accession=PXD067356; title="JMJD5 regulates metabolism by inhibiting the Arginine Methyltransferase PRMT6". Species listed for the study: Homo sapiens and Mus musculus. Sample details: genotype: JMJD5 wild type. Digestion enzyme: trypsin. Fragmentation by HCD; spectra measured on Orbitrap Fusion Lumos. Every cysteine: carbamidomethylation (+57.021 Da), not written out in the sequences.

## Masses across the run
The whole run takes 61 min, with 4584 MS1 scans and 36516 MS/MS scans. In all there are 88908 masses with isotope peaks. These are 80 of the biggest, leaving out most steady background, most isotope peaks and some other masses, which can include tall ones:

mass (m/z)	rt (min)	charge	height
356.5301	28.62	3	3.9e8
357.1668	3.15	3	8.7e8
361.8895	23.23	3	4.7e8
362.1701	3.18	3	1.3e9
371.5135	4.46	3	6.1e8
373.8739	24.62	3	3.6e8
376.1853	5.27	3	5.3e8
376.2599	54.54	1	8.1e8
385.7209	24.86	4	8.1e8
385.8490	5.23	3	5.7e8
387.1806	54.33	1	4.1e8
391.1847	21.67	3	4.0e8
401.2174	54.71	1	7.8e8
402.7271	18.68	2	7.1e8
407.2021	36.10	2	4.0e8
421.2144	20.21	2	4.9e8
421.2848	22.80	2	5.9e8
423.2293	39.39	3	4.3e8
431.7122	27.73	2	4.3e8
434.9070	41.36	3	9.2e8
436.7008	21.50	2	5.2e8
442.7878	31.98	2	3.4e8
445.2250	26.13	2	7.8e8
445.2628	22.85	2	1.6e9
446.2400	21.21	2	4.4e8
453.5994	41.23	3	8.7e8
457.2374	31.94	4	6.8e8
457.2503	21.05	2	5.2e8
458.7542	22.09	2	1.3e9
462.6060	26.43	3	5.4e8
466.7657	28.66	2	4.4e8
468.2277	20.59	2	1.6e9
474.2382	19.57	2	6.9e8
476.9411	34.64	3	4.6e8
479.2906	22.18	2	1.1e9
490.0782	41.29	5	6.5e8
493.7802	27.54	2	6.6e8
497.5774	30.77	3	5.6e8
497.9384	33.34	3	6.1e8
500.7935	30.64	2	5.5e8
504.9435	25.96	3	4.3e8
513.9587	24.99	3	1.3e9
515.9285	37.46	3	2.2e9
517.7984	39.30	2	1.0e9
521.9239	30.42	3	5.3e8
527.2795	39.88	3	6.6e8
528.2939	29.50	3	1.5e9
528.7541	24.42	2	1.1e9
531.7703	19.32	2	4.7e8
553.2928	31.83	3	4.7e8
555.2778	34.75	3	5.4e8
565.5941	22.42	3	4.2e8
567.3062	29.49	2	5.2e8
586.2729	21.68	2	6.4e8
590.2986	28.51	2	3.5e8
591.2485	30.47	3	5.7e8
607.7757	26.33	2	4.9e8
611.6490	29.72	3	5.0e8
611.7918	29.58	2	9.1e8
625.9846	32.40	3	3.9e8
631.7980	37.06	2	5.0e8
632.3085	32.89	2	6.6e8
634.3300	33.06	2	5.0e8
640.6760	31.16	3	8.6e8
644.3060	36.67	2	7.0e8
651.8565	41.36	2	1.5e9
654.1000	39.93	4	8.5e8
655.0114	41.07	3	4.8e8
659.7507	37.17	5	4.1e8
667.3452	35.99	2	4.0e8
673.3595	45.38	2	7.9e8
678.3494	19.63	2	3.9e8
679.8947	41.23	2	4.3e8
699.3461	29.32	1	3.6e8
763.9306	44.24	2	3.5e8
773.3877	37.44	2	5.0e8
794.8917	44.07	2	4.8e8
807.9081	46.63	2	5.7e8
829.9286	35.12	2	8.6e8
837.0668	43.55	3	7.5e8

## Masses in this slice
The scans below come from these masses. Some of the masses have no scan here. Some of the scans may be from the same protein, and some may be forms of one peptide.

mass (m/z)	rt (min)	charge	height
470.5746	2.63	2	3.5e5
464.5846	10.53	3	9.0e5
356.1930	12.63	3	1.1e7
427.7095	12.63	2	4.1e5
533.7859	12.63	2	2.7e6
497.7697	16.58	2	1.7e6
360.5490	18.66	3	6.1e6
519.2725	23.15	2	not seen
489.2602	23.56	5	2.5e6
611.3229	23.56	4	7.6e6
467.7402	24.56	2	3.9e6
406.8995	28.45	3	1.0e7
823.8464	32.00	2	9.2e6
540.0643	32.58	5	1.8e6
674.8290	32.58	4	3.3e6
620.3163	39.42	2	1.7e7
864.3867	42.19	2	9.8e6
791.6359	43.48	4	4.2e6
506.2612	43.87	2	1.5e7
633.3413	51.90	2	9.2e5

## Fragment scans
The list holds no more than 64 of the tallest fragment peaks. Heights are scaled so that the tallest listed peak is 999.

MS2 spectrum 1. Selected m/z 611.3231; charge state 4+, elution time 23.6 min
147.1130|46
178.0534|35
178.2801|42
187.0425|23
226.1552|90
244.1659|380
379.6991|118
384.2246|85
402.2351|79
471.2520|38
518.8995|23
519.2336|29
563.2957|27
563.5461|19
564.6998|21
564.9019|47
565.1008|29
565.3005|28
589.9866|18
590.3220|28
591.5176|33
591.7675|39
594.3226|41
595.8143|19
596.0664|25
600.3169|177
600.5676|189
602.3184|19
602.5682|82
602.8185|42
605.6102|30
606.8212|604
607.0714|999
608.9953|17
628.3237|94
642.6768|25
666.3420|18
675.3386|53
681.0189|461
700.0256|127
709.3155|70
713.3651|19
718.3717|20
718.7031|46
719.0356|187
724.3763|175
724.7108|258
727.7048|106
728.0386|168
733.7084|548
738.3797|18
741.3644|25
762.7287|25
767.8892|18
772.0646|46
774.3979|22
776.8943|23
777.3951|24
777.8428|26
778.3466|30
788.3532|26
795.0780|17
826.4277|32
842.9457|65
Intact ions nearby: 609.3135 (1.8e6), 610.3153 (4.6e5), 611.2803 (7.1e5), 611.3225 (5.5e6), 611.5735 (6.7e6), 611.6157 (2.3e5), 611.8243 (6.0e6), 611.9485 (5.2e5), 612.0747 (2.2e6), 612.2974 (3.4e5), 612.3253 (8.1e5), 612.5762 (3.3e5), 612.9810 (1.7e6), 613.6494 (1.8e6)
Call: RSQTERPLATDRASVVGTDGTPK
Certainty: 0.99
Source protein: Signal-induced proliferation-associated 1-like protein 1 (SIPA1L1, O43166)
Fragment assignments:
147.1130  y1
244.1659  y2
402.2351  y4
774.3979  y8
594.3226  y12 2+
842.9457  y17 2+
762.7287  y22 3+
379.6991  b6 2+
628.3237  b11 2+
471.2520  b12 3+
589.9866  b16 3+
608.9953  b17 3+
642.6768  b18 3+
681.0189  b19 3+
700.0256  b20 3+
733.7084  b21 3+
226.1552  y2-H2O
384.2246  y4-H2O
741.3644  b6-NH3
776.8943  b14-NH3 2+
826.4277  b15-NH3 2+
606.8212  prec-H2O 4+
607.0714  prec-NH3 4+
590.3220  b16 3+ isotope
777.3951  b14-NH3 2+ isotope

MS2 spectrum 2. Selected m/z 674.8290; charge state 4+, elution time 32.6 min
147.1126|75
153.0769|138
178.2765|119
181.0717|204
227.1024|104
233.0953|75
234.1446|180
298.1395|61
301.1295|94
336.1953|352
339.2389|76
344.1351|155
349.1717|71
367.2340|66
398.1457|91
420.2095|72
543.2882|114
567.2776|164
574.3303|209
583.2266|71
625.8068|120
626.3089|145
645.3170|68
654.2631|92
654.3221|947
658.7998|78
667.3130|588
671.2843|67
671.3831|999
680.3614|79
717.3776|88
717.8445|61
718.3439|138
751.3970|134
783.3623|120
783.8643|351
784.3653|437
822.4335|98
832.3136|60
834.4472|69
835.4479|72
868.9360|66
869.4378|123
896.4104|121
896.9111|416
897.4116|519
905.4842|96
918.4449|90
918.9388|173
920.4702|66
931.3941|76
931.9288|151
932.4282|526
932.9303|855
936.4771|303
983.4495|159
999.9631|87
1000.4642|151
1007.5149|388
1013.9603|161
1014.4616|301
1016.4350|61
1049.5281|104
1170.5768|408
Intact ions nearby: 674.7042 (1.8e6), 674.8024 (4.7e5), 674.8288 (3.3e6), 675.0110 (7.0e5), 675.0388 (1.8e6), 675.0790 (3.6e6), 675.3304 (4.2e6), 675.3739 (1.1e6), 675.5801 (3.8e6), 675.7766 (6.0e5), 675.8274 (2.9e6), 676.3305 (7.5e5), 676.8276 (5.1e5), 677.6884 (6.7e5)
Call: TRPSENMDSRFLMPEAYPSSPRK
Certainty: 0.90
Source protein: Signal-induced proliferation-associated 1-like protein 1 (SIPA1L1, O43166)
Fragment assignments:
147.1126  y1
574.3303  y5
671.3831  y6
336.1953  y6 2+
834.4472  y7
905.4842  y8
931.3941  b8
717.8445  b12 2+
783.3623  b13 2+
896.4104  b15 2+
931.9288  b16 2+
667.3130  b6-H2O
298.1395  internal PEA
835.4479  y7 isotope

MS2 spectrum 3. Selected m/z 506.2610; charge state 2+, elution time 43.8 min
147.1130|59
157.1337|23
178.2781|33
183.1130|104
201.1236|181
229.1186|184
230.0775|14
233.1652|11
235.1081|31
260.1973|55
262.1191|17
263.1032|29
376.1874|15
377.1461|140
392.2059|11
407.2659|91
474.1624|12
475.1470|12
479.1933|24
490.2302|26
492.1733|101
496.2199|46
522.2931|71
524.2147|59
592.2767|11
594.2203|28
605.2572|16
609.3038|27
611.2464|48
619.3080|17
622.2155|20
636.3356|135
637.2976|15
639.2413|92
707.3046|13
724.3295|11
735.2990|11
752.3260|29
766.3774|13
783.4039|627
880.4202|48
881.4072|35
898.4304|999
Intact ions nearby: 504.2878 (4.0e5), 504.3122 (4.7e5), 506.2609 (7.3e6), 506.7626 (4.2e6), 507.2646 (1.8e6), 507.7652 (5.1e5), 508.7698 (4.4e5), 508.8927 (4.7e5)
Call: IDFNDFIK
Certainty: 0.99
Source protein: Outer kinetochore KNL1 complex subunit KNL1 (KNL1, Q8NG31)
Fragment assignments:
147.1130  y1
260.1973  y2
407.2659  y3
522.2931  y4
636.3356  y5
783.4039  y6
392.2059  y6 2+
898.4304  y7
229.1186  b2
376.1874  b3
490.2302  b4
605.2572  b5
752.3260  b6
619.3080  y5-NH3
766.3774  y6-NH3
880.4202  y7-H2O
881.4072  y7-NH3
735.2990  b6-NH3
201.1236  a2
724.3295  a6
230.0775  internal ND
235.1081  internal DF-CO
262.1191  internal FN
263.1032  internal DF
377.1461  internal DFN
492.1733  internal DFND
524.2147  internal FNDF

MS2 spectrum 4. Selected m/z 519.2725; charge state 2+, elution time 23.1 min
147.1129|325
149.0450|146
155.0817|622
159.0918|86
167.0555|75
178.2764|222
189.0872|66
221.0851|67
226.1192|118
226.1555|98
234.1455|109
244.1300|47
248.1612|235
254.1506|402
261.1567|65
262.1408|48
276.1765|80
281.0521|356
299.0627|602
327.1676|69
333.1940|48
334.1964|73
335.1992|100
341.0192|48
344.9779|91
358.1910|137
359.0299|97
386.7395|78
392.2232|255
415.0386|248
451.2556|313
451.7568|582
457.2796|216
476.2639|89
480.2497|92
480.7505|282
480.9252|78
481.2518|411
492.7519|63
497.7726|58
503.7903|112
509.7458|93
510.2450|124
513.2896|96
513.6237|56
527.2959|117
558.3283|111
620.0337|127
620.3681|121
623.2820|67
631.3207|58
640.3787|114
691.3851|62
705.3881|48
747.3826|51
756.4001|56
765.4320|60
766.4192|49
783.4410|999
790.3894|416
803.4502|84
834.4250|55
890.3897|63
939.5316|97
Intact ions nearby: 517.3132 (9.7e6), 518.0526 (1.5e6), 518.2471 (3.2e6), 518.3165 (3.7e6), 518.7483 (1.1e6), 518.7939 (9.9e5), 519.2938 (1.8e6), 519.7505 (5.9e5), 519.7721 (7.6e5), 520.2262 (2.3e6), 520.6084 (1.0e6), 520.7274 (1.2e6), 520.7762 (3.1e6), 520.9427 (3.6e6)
Call: unidentified

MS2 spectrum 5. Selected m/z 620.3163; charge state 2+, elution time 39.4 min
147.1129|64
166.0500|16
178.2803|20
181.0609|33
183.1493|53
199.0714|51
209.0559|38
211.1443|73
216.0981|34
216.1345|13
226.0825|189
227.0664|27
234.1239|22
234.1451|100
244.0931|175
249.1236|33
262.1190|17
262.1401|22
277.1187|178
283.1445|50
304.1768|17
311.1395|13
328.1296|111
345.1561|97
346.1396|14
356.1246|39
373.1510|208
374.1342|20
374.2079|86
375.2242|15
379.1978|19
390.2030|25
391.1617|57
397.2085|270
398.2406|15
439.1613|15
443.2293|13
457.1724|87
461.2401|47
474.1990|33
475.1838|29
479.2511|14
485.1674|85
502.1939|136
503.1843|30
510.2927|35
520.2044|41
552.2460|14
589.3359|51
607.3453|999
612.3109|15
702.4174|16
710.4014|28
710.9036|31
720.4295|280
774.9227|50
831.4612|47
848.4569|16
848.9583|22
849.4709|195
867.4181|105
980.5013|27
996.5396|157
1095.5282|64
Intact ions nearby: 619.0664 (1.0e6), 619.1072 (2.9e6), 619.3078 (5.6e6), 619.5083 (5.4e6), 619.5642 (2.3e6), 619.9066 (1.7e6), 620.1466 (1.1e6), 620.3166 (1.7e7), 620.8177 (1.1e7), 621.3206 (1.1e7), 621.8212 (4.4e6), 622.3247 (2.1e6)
Call: ENFEIPIYSK
Certainty: 0.99
Source protein: Outer kinetochore KNL1 complex subunit KNL1 (KNL1, Q8NG31)
Fragment assignments:
147.1129  y1
234.1451  y2
397.2085  y3
510.2927  y4
607.3453  y5
304.1768  y5 2+
720.4295  y6
849.4709  y7
996.5396  y8
244.0931  b2
391.1617  b3
520.2044  b4
216.1345  y2-H2O
379.1978  y3-H2O
589.3359  y5-H2O
702.4174  y6-H2O
831.4612  y7-H2O
226.0825  b2-H2O
227.0664  b2-NH3
373.1510  b3-H2O
374.1342  b3-NH3
502.1939  b4-H2O
216.0981  a2
183.1493  internal IP-CO
211.1443  internal IP
234.1239  internal NF-CO
249.1236  internal FE-CO
262.1190  internal NF
277.1187  internal FE
374.2079  internal PIY
390.2030  internal FEI
461.2401  internal PIYS

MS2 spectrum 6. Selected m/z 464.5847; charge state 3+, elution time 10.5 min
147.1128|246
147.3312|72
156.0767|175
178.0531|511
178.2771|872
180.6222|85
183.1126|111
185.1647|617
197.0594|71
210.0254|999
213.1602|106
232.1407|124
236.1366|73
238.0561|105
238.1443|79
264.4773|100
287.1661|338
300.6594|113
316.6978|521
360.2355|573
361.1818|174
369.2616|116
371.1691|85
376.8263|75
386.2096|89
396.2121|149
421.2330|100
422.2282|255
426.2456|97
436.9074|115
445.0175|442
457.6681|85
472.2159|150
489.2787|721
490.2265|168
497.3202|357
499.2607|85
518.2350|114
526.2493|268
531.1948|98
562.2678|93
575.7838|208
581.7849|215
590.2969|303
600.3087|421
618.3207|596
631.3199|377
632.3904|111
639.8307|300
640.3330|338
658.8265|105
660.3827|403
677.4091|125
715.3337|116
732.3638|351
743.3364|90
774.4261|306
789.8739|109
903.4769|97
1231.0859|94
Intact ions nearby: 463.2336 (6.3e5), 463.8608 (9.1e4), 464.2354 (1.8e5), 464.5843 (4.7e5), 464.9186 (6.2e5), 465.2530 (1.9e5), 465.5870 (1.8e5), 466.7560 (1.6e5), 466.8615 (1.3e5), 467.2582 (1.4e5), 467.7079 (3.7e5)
Call: LVRQYNEEGRK
Certainty: 0.99
Source protein: Heterogeneous nuclear ribonucleoprotein U-like protein 1 (HNRNPUL1, Q9BUJ2)
Fragment assignments:
147.1128  y1
360.2355  y3
180.6222  y3 2+
489.2787  y4
618.3207  y5
732.3638  y6
590.2969  y9 2+
639.8307  y10 2+
213.1602  b2
369.2616  b3
497.3202  b4
660.3827  b5
774.4261  b6
903.4769  b7
236.1366  y4-H2O 2+
600.3087  y5-H2O
300.6594  y5-H2O 2+
715.3337  y6-NH3
581.7849  y9-NH3 2+
631.3199  y10-NH3 2+
185.1647  a2
632.3904  a5
472.2159  internal EEGR
640.3330  y10 2+ isotope

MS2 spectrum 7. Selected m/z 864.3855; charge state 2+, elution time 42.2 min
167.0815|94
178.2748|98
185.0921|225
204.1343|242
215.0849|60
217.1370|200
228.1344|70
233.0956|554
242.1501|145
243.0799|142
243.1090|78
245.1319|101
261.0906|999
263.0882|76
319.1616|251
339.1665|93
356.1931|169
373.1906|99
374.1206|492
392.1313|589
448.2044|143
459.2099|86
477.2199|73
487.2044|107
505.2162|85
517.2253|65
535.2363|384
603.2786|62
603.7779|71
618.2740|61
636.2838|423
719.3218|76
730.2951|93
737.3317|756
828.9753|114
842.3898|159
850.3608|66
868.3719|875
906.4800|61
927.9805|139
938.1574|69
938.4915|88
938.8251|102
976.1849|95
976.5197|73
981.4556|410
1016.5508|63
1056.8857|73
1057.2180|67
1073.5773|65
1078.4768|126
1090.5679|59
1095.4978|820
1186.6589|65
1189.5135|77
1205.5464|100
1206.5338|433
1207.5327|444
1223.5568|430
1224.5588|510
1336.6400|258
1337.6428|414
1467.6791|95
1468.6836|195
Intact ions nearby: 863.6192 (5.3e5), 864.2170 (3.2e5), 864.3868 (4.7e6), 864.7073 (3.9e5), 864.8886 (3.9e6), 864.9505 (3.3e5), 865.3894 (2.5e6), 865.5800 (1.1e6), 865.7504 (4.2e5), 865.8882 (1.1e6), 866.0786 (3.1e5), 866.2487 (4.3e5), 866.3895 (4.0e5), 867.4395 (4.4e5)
Call: EMMLQNLMTTSEDGK
Certainty: 0.99
Source protein: Outer kinetochore KNL1 complex subunit KNL1 (KNL1, Q8NG31)
Fragment assignments:
204.1343  y2
319.1616  y3
448.2044  y4
535.2363  y5
636.2838  y6
737.3317  y7
868.3719  y8
981.4556  y9
1095.4978  y10
1223.5568  y11
1336.6400  y12
1467.6791  y13
261.0906  b2
392.1313  b3
505.2162  b4
517.2253  y5-H2O
618.2740  y6-H2O
719.3218  y7-H2O
850.3608  y8-H2O
1078.4768  y10-NH3
1205.5464  y11-H2O
1206.5338  y11-NH3
603.2786  y11-H2O 2+
243.0799  b2-H2O
374.1206  b3-H2O
487.2044  b4-H2O
730.2951  b6-NH3
842.3898  b7-H2O
233.0956  a2
477.2199  a4
217.1370  internal ML-CO
228.1344  internal NL
242.1501  internal LQ
243.1090  internal QN
245.1319  internal ML
263.0882  internal MM
356.1931  internal LQN
373.1906  internal MLQ
603.7779  y11-H2O 2+ isotope
1207.5327  y11-NH3 isotope
1224.5588  y11 isotope
1337.6428  y12 isotope

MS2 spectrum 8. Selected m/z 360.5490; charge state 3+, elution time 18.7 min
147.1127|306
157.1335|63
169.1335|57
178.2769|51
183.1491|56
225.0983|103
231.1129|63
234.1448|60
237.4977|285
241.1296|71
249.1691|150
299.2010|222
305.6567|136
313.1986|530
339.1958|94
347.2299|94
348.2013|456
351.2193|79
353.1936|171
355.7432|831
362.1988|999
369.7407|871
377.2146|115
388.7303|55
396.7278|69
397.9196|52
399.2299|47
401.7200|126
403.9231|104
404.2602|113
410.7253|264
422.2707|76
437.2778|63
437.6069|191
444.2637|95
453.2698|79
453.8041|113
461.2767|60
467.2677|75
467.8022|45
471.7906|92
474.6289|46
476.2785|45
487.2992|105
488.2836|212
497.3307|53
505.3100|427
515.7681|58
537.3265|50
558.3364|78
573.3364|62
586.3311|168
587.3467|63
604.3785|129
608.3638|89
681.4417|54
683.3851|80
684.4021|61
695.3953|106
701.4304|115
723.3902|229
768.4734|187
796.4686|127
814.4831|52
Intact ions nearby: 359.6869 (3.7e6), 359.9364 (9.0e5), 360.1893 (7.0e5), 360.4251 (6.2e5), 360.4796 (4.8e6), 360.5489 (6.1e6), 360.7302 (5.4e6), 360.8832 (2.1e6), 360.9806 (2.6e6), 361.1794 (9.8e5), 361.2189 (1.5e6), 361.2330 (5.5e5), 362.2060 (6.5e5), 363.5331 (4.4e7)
Call: HSTARGLPLK
Certainty: 0.99
Source protein: Signal-induced proliferation-associated 1-like protein 1 (SIPA1L1, O43166)
Fragment assignments:
147.1127  y1
471.7906  y9 2+
225.0983  b2
305.6567  b6 2+
723.3902  b7
362.1988  b7 2+
410.7253  b8 2+
467.2677  b9 2+
353.1936  b7-H2O 2+
401.7200  b8-H2O 2+
695.3953  a7

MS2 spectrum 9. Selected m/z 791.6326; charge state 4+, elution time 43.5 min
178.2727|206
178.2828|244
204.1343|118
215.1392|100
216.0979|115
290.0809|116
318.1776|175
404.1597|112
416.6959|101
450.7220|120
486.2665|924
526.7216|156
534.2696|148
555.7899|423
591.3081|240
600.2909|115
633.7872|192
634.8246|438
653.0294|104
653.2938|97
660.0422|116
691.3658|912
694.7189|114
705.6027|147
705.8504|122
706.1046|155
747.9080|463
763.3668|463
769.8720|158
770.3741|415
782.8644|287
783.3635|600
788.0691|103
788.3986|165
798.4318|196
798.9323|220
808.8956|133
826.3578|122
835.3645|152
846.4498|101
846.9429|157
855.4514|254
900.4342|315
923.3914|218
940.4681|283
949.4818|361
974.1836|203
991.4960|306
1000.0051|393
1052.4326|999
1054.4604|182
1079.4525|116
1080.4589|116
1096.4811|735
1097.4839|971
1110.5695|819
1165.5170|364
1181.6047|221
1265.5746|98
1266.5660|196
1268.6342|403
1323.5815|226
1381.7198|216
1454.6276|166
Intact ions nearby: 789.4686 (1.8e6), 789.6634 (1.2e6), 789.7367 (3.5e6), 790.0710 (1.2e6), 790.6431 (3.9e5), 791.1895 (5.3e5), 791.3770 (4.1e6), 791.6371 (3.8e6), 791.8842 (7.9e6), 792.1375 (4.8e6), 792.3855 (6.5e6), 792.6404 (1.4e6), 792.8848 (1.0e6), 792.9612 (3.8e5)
Call: KLEDNYCEITGMNTLLSAPIHTQMQQK
Certainty: 0.99
Source protein: Outer kinetochore KNL1 complex subunit KNL1 (KNL1, Q8NG31)
Fragment assignments:
534.2696  y4
900.4342  y7
450.7220  y7 2+
1110.5695  y9
555.7899  y9 2+
1181.6047  y10
591.3081  y10 2+
1268.6342  y11
634.8246  y11 2+
1381.7198  y12
691.3658  y12 2+
747.9080  y13 2+
798.4318  y14 2+
855.4514  y15 2+
949.4818  y17 2+
1000.0051  y18 2+
763.3668  b6
923.3914  b7
1052.4326  b8
526.7216  b8 2+
1165.5170  b9
1266.5660  b10
633.7872  b10 2+
1323.5815  b11
1454.6276  b12
835.3645  b14 2+
846.4498  y15-H2O 2+
846.9429  y15-NH3 2+
940.4681  y17-H2O 2+
991.4960  y18-NH3 2+
653.2938  b11-H2O 2+
826.3578  b14-H2O 2+
215.1392  internal IT
216.0979  internal NT
290.0809  internal CE
404.1597  internal TGMN
798.9323  y14 2+ isotope

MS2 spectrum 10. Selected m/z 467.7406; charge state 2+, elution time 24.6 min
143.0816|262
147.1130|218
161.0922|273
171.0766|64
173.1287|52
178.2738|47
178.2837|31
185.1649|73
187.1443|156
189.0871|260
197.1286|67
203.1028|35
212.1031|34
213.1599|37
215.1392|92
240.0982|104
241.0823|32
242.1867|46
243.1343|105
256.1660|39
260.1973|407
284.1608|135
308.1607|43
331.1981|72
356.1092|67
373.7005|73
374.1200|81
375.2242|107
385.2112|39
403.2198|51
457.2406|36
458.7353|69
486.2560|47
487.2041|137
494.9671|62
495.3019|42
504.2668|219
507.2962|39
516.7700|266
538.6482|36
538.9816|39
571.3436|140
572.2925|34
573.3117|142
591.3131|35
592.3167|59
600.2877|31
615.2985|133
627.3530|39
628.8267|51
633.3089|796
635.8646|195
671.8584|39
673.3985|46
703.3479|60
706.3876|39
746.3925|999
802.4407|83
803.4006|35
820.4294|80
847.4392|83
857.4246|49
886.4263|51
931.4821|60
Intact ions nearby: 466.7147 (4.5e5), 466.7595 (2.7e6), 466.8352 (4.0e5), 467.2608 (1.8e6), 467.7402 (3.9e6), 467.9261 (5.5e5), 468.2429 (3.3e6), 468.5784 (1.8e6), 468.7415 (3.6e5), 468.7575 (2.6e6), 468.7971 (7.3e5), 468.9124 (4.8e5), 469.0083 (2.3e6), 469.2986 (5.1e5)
Call: STIEEDLK
Certainty: 0.95
Source protein: Signal-induced proliferation-associated 1-like protein 1 (SIPA1L1, O43166) (or a close relative)
Fragment assignments:
147.1130  y1
260.1973  y2
375.2242  y3
504.2668  y4
633.3089  y5
746.3925  y6
373.7005  y6 2+
847.4392  y7
189.0871  b2
242.1867  y2-H2O
486.2560  y4-H2O
615.2985  y5-H2O
171.0766  b2-H2O
284.1608  b3-H2O
161.0922  a2
458.7353  prec-H2O 2+
187.1443  internal TI-CO
197.1286  internal TI-H2O
215.1392  internal TI
243.1343  internal IE
356.1092  internal EED-H2O
374.1200  internal EED
487.2041  internal IEED

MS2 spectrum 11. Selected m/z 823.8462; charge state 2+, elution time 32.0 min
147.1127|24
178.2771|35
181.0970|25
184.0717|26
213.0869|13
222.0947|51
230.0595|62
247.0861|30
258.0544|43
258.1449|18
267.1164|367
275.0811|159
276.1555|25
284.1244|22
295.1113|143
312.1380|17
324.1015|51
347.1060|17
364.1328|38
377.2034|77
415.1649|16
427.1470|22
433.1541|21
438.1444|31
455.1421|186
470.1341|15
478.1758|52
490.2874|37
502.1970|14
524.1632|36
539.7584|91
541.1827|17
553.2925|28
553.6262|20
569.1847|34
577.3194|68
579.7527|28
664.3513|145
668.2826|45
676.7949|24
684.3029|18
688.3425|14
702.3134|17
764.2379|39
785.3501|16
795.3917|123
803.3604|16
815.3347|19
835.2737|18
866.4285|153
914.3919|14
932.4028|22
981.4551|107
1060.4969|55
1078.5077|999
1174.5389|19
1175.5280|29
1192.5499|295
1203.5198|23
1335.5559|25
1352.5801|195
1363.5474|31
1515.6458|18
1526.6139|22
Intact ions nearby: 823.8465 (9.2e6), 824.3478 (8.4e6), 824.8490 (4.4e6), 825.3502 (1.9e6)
Call: MYCNPDAMSSLTEK
Certainty: 0.99
Source protein: Outer kinetochore KNL1 complex subunit KNL1 (KNL1, Q8NG31)
Fragment assignments:
147.1127  y1
276.1555  y2
377.2034  y3
490.2874  y4
577.3194  y5
664.3513  y6
795.3917  y7
866.4285  y8
981.4551  y9
1078.5077  y10
539.7584  y10 2+
1192.5499  y11
1352.5801  y12
676.7949  y12 2+
1515.6458  y13
295.1113  b2
455.1421  b3
569.1847  b4
258.1449  y2-H2O
1060.4969  y10-H2O
1174.5389  y11-H2O
1175.5280  y11-NH3
1335.5559  y12-NH3
668.2826  y12-NH3 2+
764.2379  b6-NH3
835.2737  b7-NH3
267.1164  a2
427.1470  a3
815.3347  prec-NH3 2+
213.0869  internal PD
247.0861  internal CN-CO
275.0811  internal CN
284.1244  internal PDA
324.1015  internal YC
415.1649  internal PDAM
438.1444  internal YCN
502.1970  internal PDAMS

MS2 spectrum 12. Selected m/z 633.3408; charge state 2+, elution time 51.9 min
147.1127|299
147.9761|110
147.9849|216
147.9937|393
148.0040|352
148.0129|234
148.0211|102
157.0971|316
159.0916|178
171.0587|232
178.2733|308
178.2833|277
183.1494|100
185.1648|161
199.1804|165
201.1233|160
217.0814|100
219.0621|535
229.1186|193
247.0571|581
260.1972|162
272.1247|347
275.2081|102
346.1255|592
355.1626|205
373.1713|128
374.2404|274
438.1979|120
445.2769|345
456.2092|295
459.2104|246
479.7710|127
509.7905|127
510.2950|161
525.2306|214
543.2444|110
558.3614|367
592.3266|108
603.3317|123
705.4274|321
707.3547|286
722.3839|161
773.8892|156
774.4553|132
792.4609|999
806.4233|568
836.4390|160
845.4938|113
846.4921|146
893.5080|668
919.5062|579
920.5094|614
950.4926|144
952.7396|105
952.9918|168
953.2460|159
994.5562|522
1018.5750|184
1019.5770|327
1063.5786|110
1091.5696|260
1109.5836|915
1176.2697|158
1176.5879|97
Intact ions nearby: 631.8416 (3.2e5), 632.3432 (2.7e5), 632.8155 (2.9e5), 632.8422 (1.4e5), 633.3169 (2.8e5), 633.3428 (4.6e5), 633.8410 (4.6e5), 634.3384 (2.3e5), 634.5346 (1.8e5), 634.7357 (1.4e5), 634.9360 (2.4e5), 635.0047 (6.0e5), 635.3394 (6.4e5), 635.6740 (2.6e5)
Call: [+43.0058]-IDTTSFLANLK
Certainty: 0.90
Source protein: Outer kinetochore KNL1 complex subunit KNL1 (KNL1, Q8NG31)
Fragment assignments:
147.1127  y1
260.1972  y2
374.2404  y3
445.2769  y4
558.3614  y5
705.4274  y6
792.4609  y7
893.5080  y8
994.5562  y9
1109.5836  y10
157.0971  b1
272.1247  b2
373.1713  b3
774.4553  y7-H2O
1091.5696  y10-H2O
355.1626  b3-H2O
456.2092  b4-H2O
543.2444  b5-H2O

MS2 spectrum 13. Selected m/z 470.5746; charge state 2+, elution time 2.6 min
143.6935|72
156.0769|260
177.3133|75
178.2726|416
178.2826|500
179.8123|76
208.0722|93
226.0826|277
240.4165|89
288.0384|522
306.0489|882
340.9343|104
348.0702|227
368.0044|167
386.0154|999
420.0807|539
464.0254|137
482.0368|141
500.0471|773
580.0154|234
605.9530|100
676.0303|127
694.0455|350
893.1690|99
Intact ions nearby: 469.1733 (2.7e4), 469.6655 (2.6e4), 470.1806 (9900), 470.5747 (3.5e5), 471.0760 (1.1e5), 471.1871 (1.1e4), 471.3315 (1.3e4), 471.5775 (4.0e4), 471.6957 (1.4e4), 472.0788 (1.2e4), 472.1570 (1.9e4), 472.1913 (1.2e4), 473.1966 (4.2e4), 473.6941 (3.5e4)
Call: unassigned

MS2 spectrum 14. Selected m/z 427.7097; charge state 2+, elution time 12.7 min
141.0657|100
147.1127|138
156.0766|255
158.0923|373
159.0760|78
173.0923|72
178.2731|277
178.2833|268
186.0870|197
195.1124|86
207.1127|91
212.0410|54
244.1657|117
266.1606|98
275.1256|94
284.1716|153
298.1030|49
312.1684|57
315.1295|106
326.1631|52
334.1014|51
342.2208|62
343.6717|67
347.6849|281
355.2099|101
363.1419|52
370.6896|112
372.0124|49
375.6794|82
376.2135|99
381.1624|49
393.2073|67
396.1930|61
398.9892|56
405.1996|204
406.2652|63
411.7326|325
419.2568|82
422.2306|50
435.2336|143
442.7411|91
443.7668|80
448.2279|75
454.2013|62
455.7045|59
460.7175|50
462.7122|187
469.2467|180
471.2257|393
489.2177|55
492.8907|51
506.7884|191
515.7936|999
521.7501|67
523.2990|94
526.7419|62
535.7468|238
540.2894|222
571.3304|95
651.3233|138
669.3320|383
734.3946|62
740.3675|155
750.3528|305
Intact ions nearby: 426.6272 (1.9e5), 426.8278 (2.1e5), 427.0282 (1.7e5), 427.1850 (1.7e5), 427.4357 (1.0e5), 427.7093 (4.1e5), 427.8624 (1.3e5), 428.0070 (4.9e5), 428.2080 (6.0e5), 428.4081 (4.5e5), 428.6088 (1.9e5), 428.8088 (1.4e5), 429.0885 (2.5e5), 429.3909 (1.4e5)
Call: NAENAAHK
Certainty: 0.99
Source protein: Signal-induced proliferation-associated 1-like protein 1 (SIPA1L1, O43166) (or a close relative)
Fragment assignments:
147.1127  y1
284.1716  y2
355.2099  y3
540.2894  y5
669.3320  y6
740.3675  y7
370.6896  y7 2+
186.0870  b2
315.1295  b3
266.1606  y2-H2O
651.3233  y6-H2O
326.1631  y6-H2O 2+
298.1030  b3-NH3
158.0923  a2

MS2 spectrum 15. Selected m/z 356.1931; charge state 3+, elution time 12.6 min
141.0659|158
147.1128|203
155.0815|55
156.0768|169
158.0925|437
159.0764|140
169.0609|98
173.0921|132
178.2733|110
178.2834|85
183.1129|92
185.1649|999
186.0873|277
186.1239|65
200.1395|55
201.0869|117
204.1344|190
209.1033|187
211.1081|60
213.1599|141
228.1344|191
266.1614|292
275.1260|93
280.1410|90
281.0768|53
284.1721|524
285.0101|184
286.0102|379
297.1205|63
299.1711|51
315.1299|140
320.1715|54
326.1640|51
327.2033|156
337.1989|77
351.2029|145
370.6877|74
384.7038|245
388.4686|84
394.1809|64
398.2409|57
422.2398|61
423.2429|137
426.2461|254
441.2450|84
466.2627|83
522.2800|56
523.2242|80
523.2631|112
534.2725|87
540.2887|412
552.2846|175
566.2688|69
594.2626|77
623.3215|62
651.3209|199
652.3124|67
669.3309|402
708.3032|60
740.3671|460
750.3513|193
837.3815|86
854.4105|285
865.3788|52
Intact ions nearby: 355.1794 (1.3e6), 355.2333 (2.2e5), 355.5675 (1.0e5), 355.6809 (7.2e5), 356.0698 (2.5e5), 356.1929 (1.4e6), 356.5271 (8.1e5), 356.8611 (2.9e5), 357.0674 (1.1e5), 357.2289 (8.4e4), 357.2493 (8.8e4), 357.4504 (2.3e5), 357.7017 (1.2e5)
Relative to scan 14, the neutral mass is about 212.15 Da heavier. The two peak together, so the shorter may have broken off the longer in the ion source. Shared peaks include that scan's y1, y2, y5, y6, y7 and y7 2+. Shifted by that mass: that scan's b2 to 398.2409 (b4 here).
Call: VINAENAAHK
Certainty: 0.99
Source protein: Signal-induced proliferation-associated 1-like protein 1 (SIPA1L1, O43166) (or a close relative)
Fragment assignments:
147.1128  y1
284.1721  y2
426.2461  y4
540.2887  y5
669.3309  y6
740.3671  y7
370.6877  y7 2+
854.4105  y8
213.1599  b2
327.2033  b3
398.2409  b4
266.1614  y2-H2O
337.1989  y3-H2O
523.2631  y5-NH3
651.3209  y6-H2O
326.1640  y6-H2O 2+
837.3815  y8-NH3
185.1649  a2
158.0925  internal NA-CO
173.0921  internal AE-CO
186.0873  internal NA
200.1395  internal IN-CO
201.0869  internal AE
209.1033  internal AH
228.1344  internal IN
280.1410  internal AAH
297.1205  internal NAE-H2O
299.1711  internal INA
315.1299  internal NAE
394.1809  internal NAAH

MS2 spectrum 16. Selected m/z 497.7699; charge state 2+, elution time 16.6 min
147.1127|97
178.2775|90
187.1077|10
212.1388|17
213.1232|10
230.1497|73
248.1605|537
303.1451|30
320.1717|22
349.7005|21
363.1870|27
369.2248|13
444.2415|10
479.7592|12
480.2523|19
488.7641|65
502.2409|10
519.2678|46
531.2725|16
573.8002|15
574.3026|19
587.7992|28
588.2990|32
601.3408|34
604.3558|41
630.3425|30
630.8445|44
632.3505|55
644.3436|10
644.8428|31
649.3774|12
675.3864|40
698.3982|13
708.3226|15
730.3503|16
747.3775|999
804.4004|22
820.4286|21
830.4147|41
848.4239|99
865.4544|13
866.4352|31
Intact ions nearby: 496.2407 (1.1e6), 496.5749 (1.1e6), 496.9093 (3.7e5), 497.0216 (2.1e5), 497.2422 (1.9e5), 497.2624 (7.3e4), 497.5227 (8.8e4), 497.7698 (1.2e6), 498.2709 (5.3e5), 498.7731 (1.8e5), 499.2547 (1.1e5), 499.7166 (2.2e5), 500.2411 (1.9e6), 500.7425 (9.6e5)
Call: YRAQLDTK
Certainty: 0.99
Source protein: Signal-induced proliferation-associated 1-like protein 1 (SIPA1L1, O43166) (or a close relative)
Fragment assignments:
147.1127  y1
248.1605  y2
363.1870  y3
320.1717  b2
519.2678  b4
632.3505  b5
747.3775  b6
848.4239  b7
230.1497  y2-H2O
303.1451  b2-NH3
502.2409  b4-NH3
730.3503  b6-NH3
830.4147  b7-H2O
604.3558  a5
820.4286  a7
488.7641  prec-H2O 2+

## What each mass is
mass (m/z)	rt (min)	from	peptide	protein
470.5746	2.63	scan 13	unlabelled	-
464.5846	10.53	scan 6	LVRQYNEEGRK	HNRNPUL1
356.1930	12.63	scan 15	VINAENAAHK	SIPA1L1 (or a close relative)
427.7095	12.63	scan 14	NAENAAHK	SIPA1L1 (or a close relative)
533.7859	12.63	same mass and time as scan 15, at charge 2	VINAENAAHK	SIPA1L1 (or a close relative)
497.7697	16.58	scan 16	YRAQLDTK	SIPA1L1 (or a close relative)
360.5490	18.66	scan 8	HSTARGLPLK	SIPA1L1
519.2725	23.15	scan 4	unlabelled	-
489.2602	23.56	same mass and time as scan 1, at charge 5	RSQTERPLATDRASVVGTDGTPK	SIPA1L1
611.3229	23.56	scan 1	RSQTERPLATDRASVVGTDGTPK	SIPA1L1
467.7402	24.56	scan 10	STIEEDLK	SIPA1L1 (or a close relative)
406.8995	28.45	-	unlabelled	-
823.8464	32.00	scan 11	MYCNPDAMSSLTEK	KNL1
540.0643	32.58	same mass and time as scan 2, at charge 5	TRPSENMDSRFLMPEAYPSSPRK	SIPA1L1
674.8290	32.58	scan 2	TRPSENMDSRFLMPEAYPSSPRK	SIPA1L1
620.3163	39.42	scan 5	ENFEIPIYSK	KNL1
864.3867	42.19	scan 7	EMMLQNLMTTSEDGK	KNL1
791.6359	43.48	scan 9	KLEDNYCEITGMNTLLSAPIHTQMQQK	KNL1
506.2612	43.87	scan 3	IDFNDFIK	KNL1
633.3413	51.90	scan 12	[+43.0058]-IDTTSFLANLK	KNL1

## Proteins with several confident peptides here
- Scans 1, 2, 8, 10, 14, 15 and 16: 7 peptides of Signal-induced proliferation-associated 1-like protein 1 (SIPA1L1, O43166). These scans cover residues 6-28, 143-165, 562-571, 657-664, 788-797 and 1535-1542 of its 1804 residues. 4 of the peptides could also come from a close relative.
- Scans 3, 5, 7, 9, 11 and 12: 6 peptides of Outer kinetochore KNL1 complex subunit KNL1 (KNL1, Q8NG31). These scans cover residues 124-150, 203-213, 239-246, 263-272, 488-501 and 543-557 of its 2342 residues.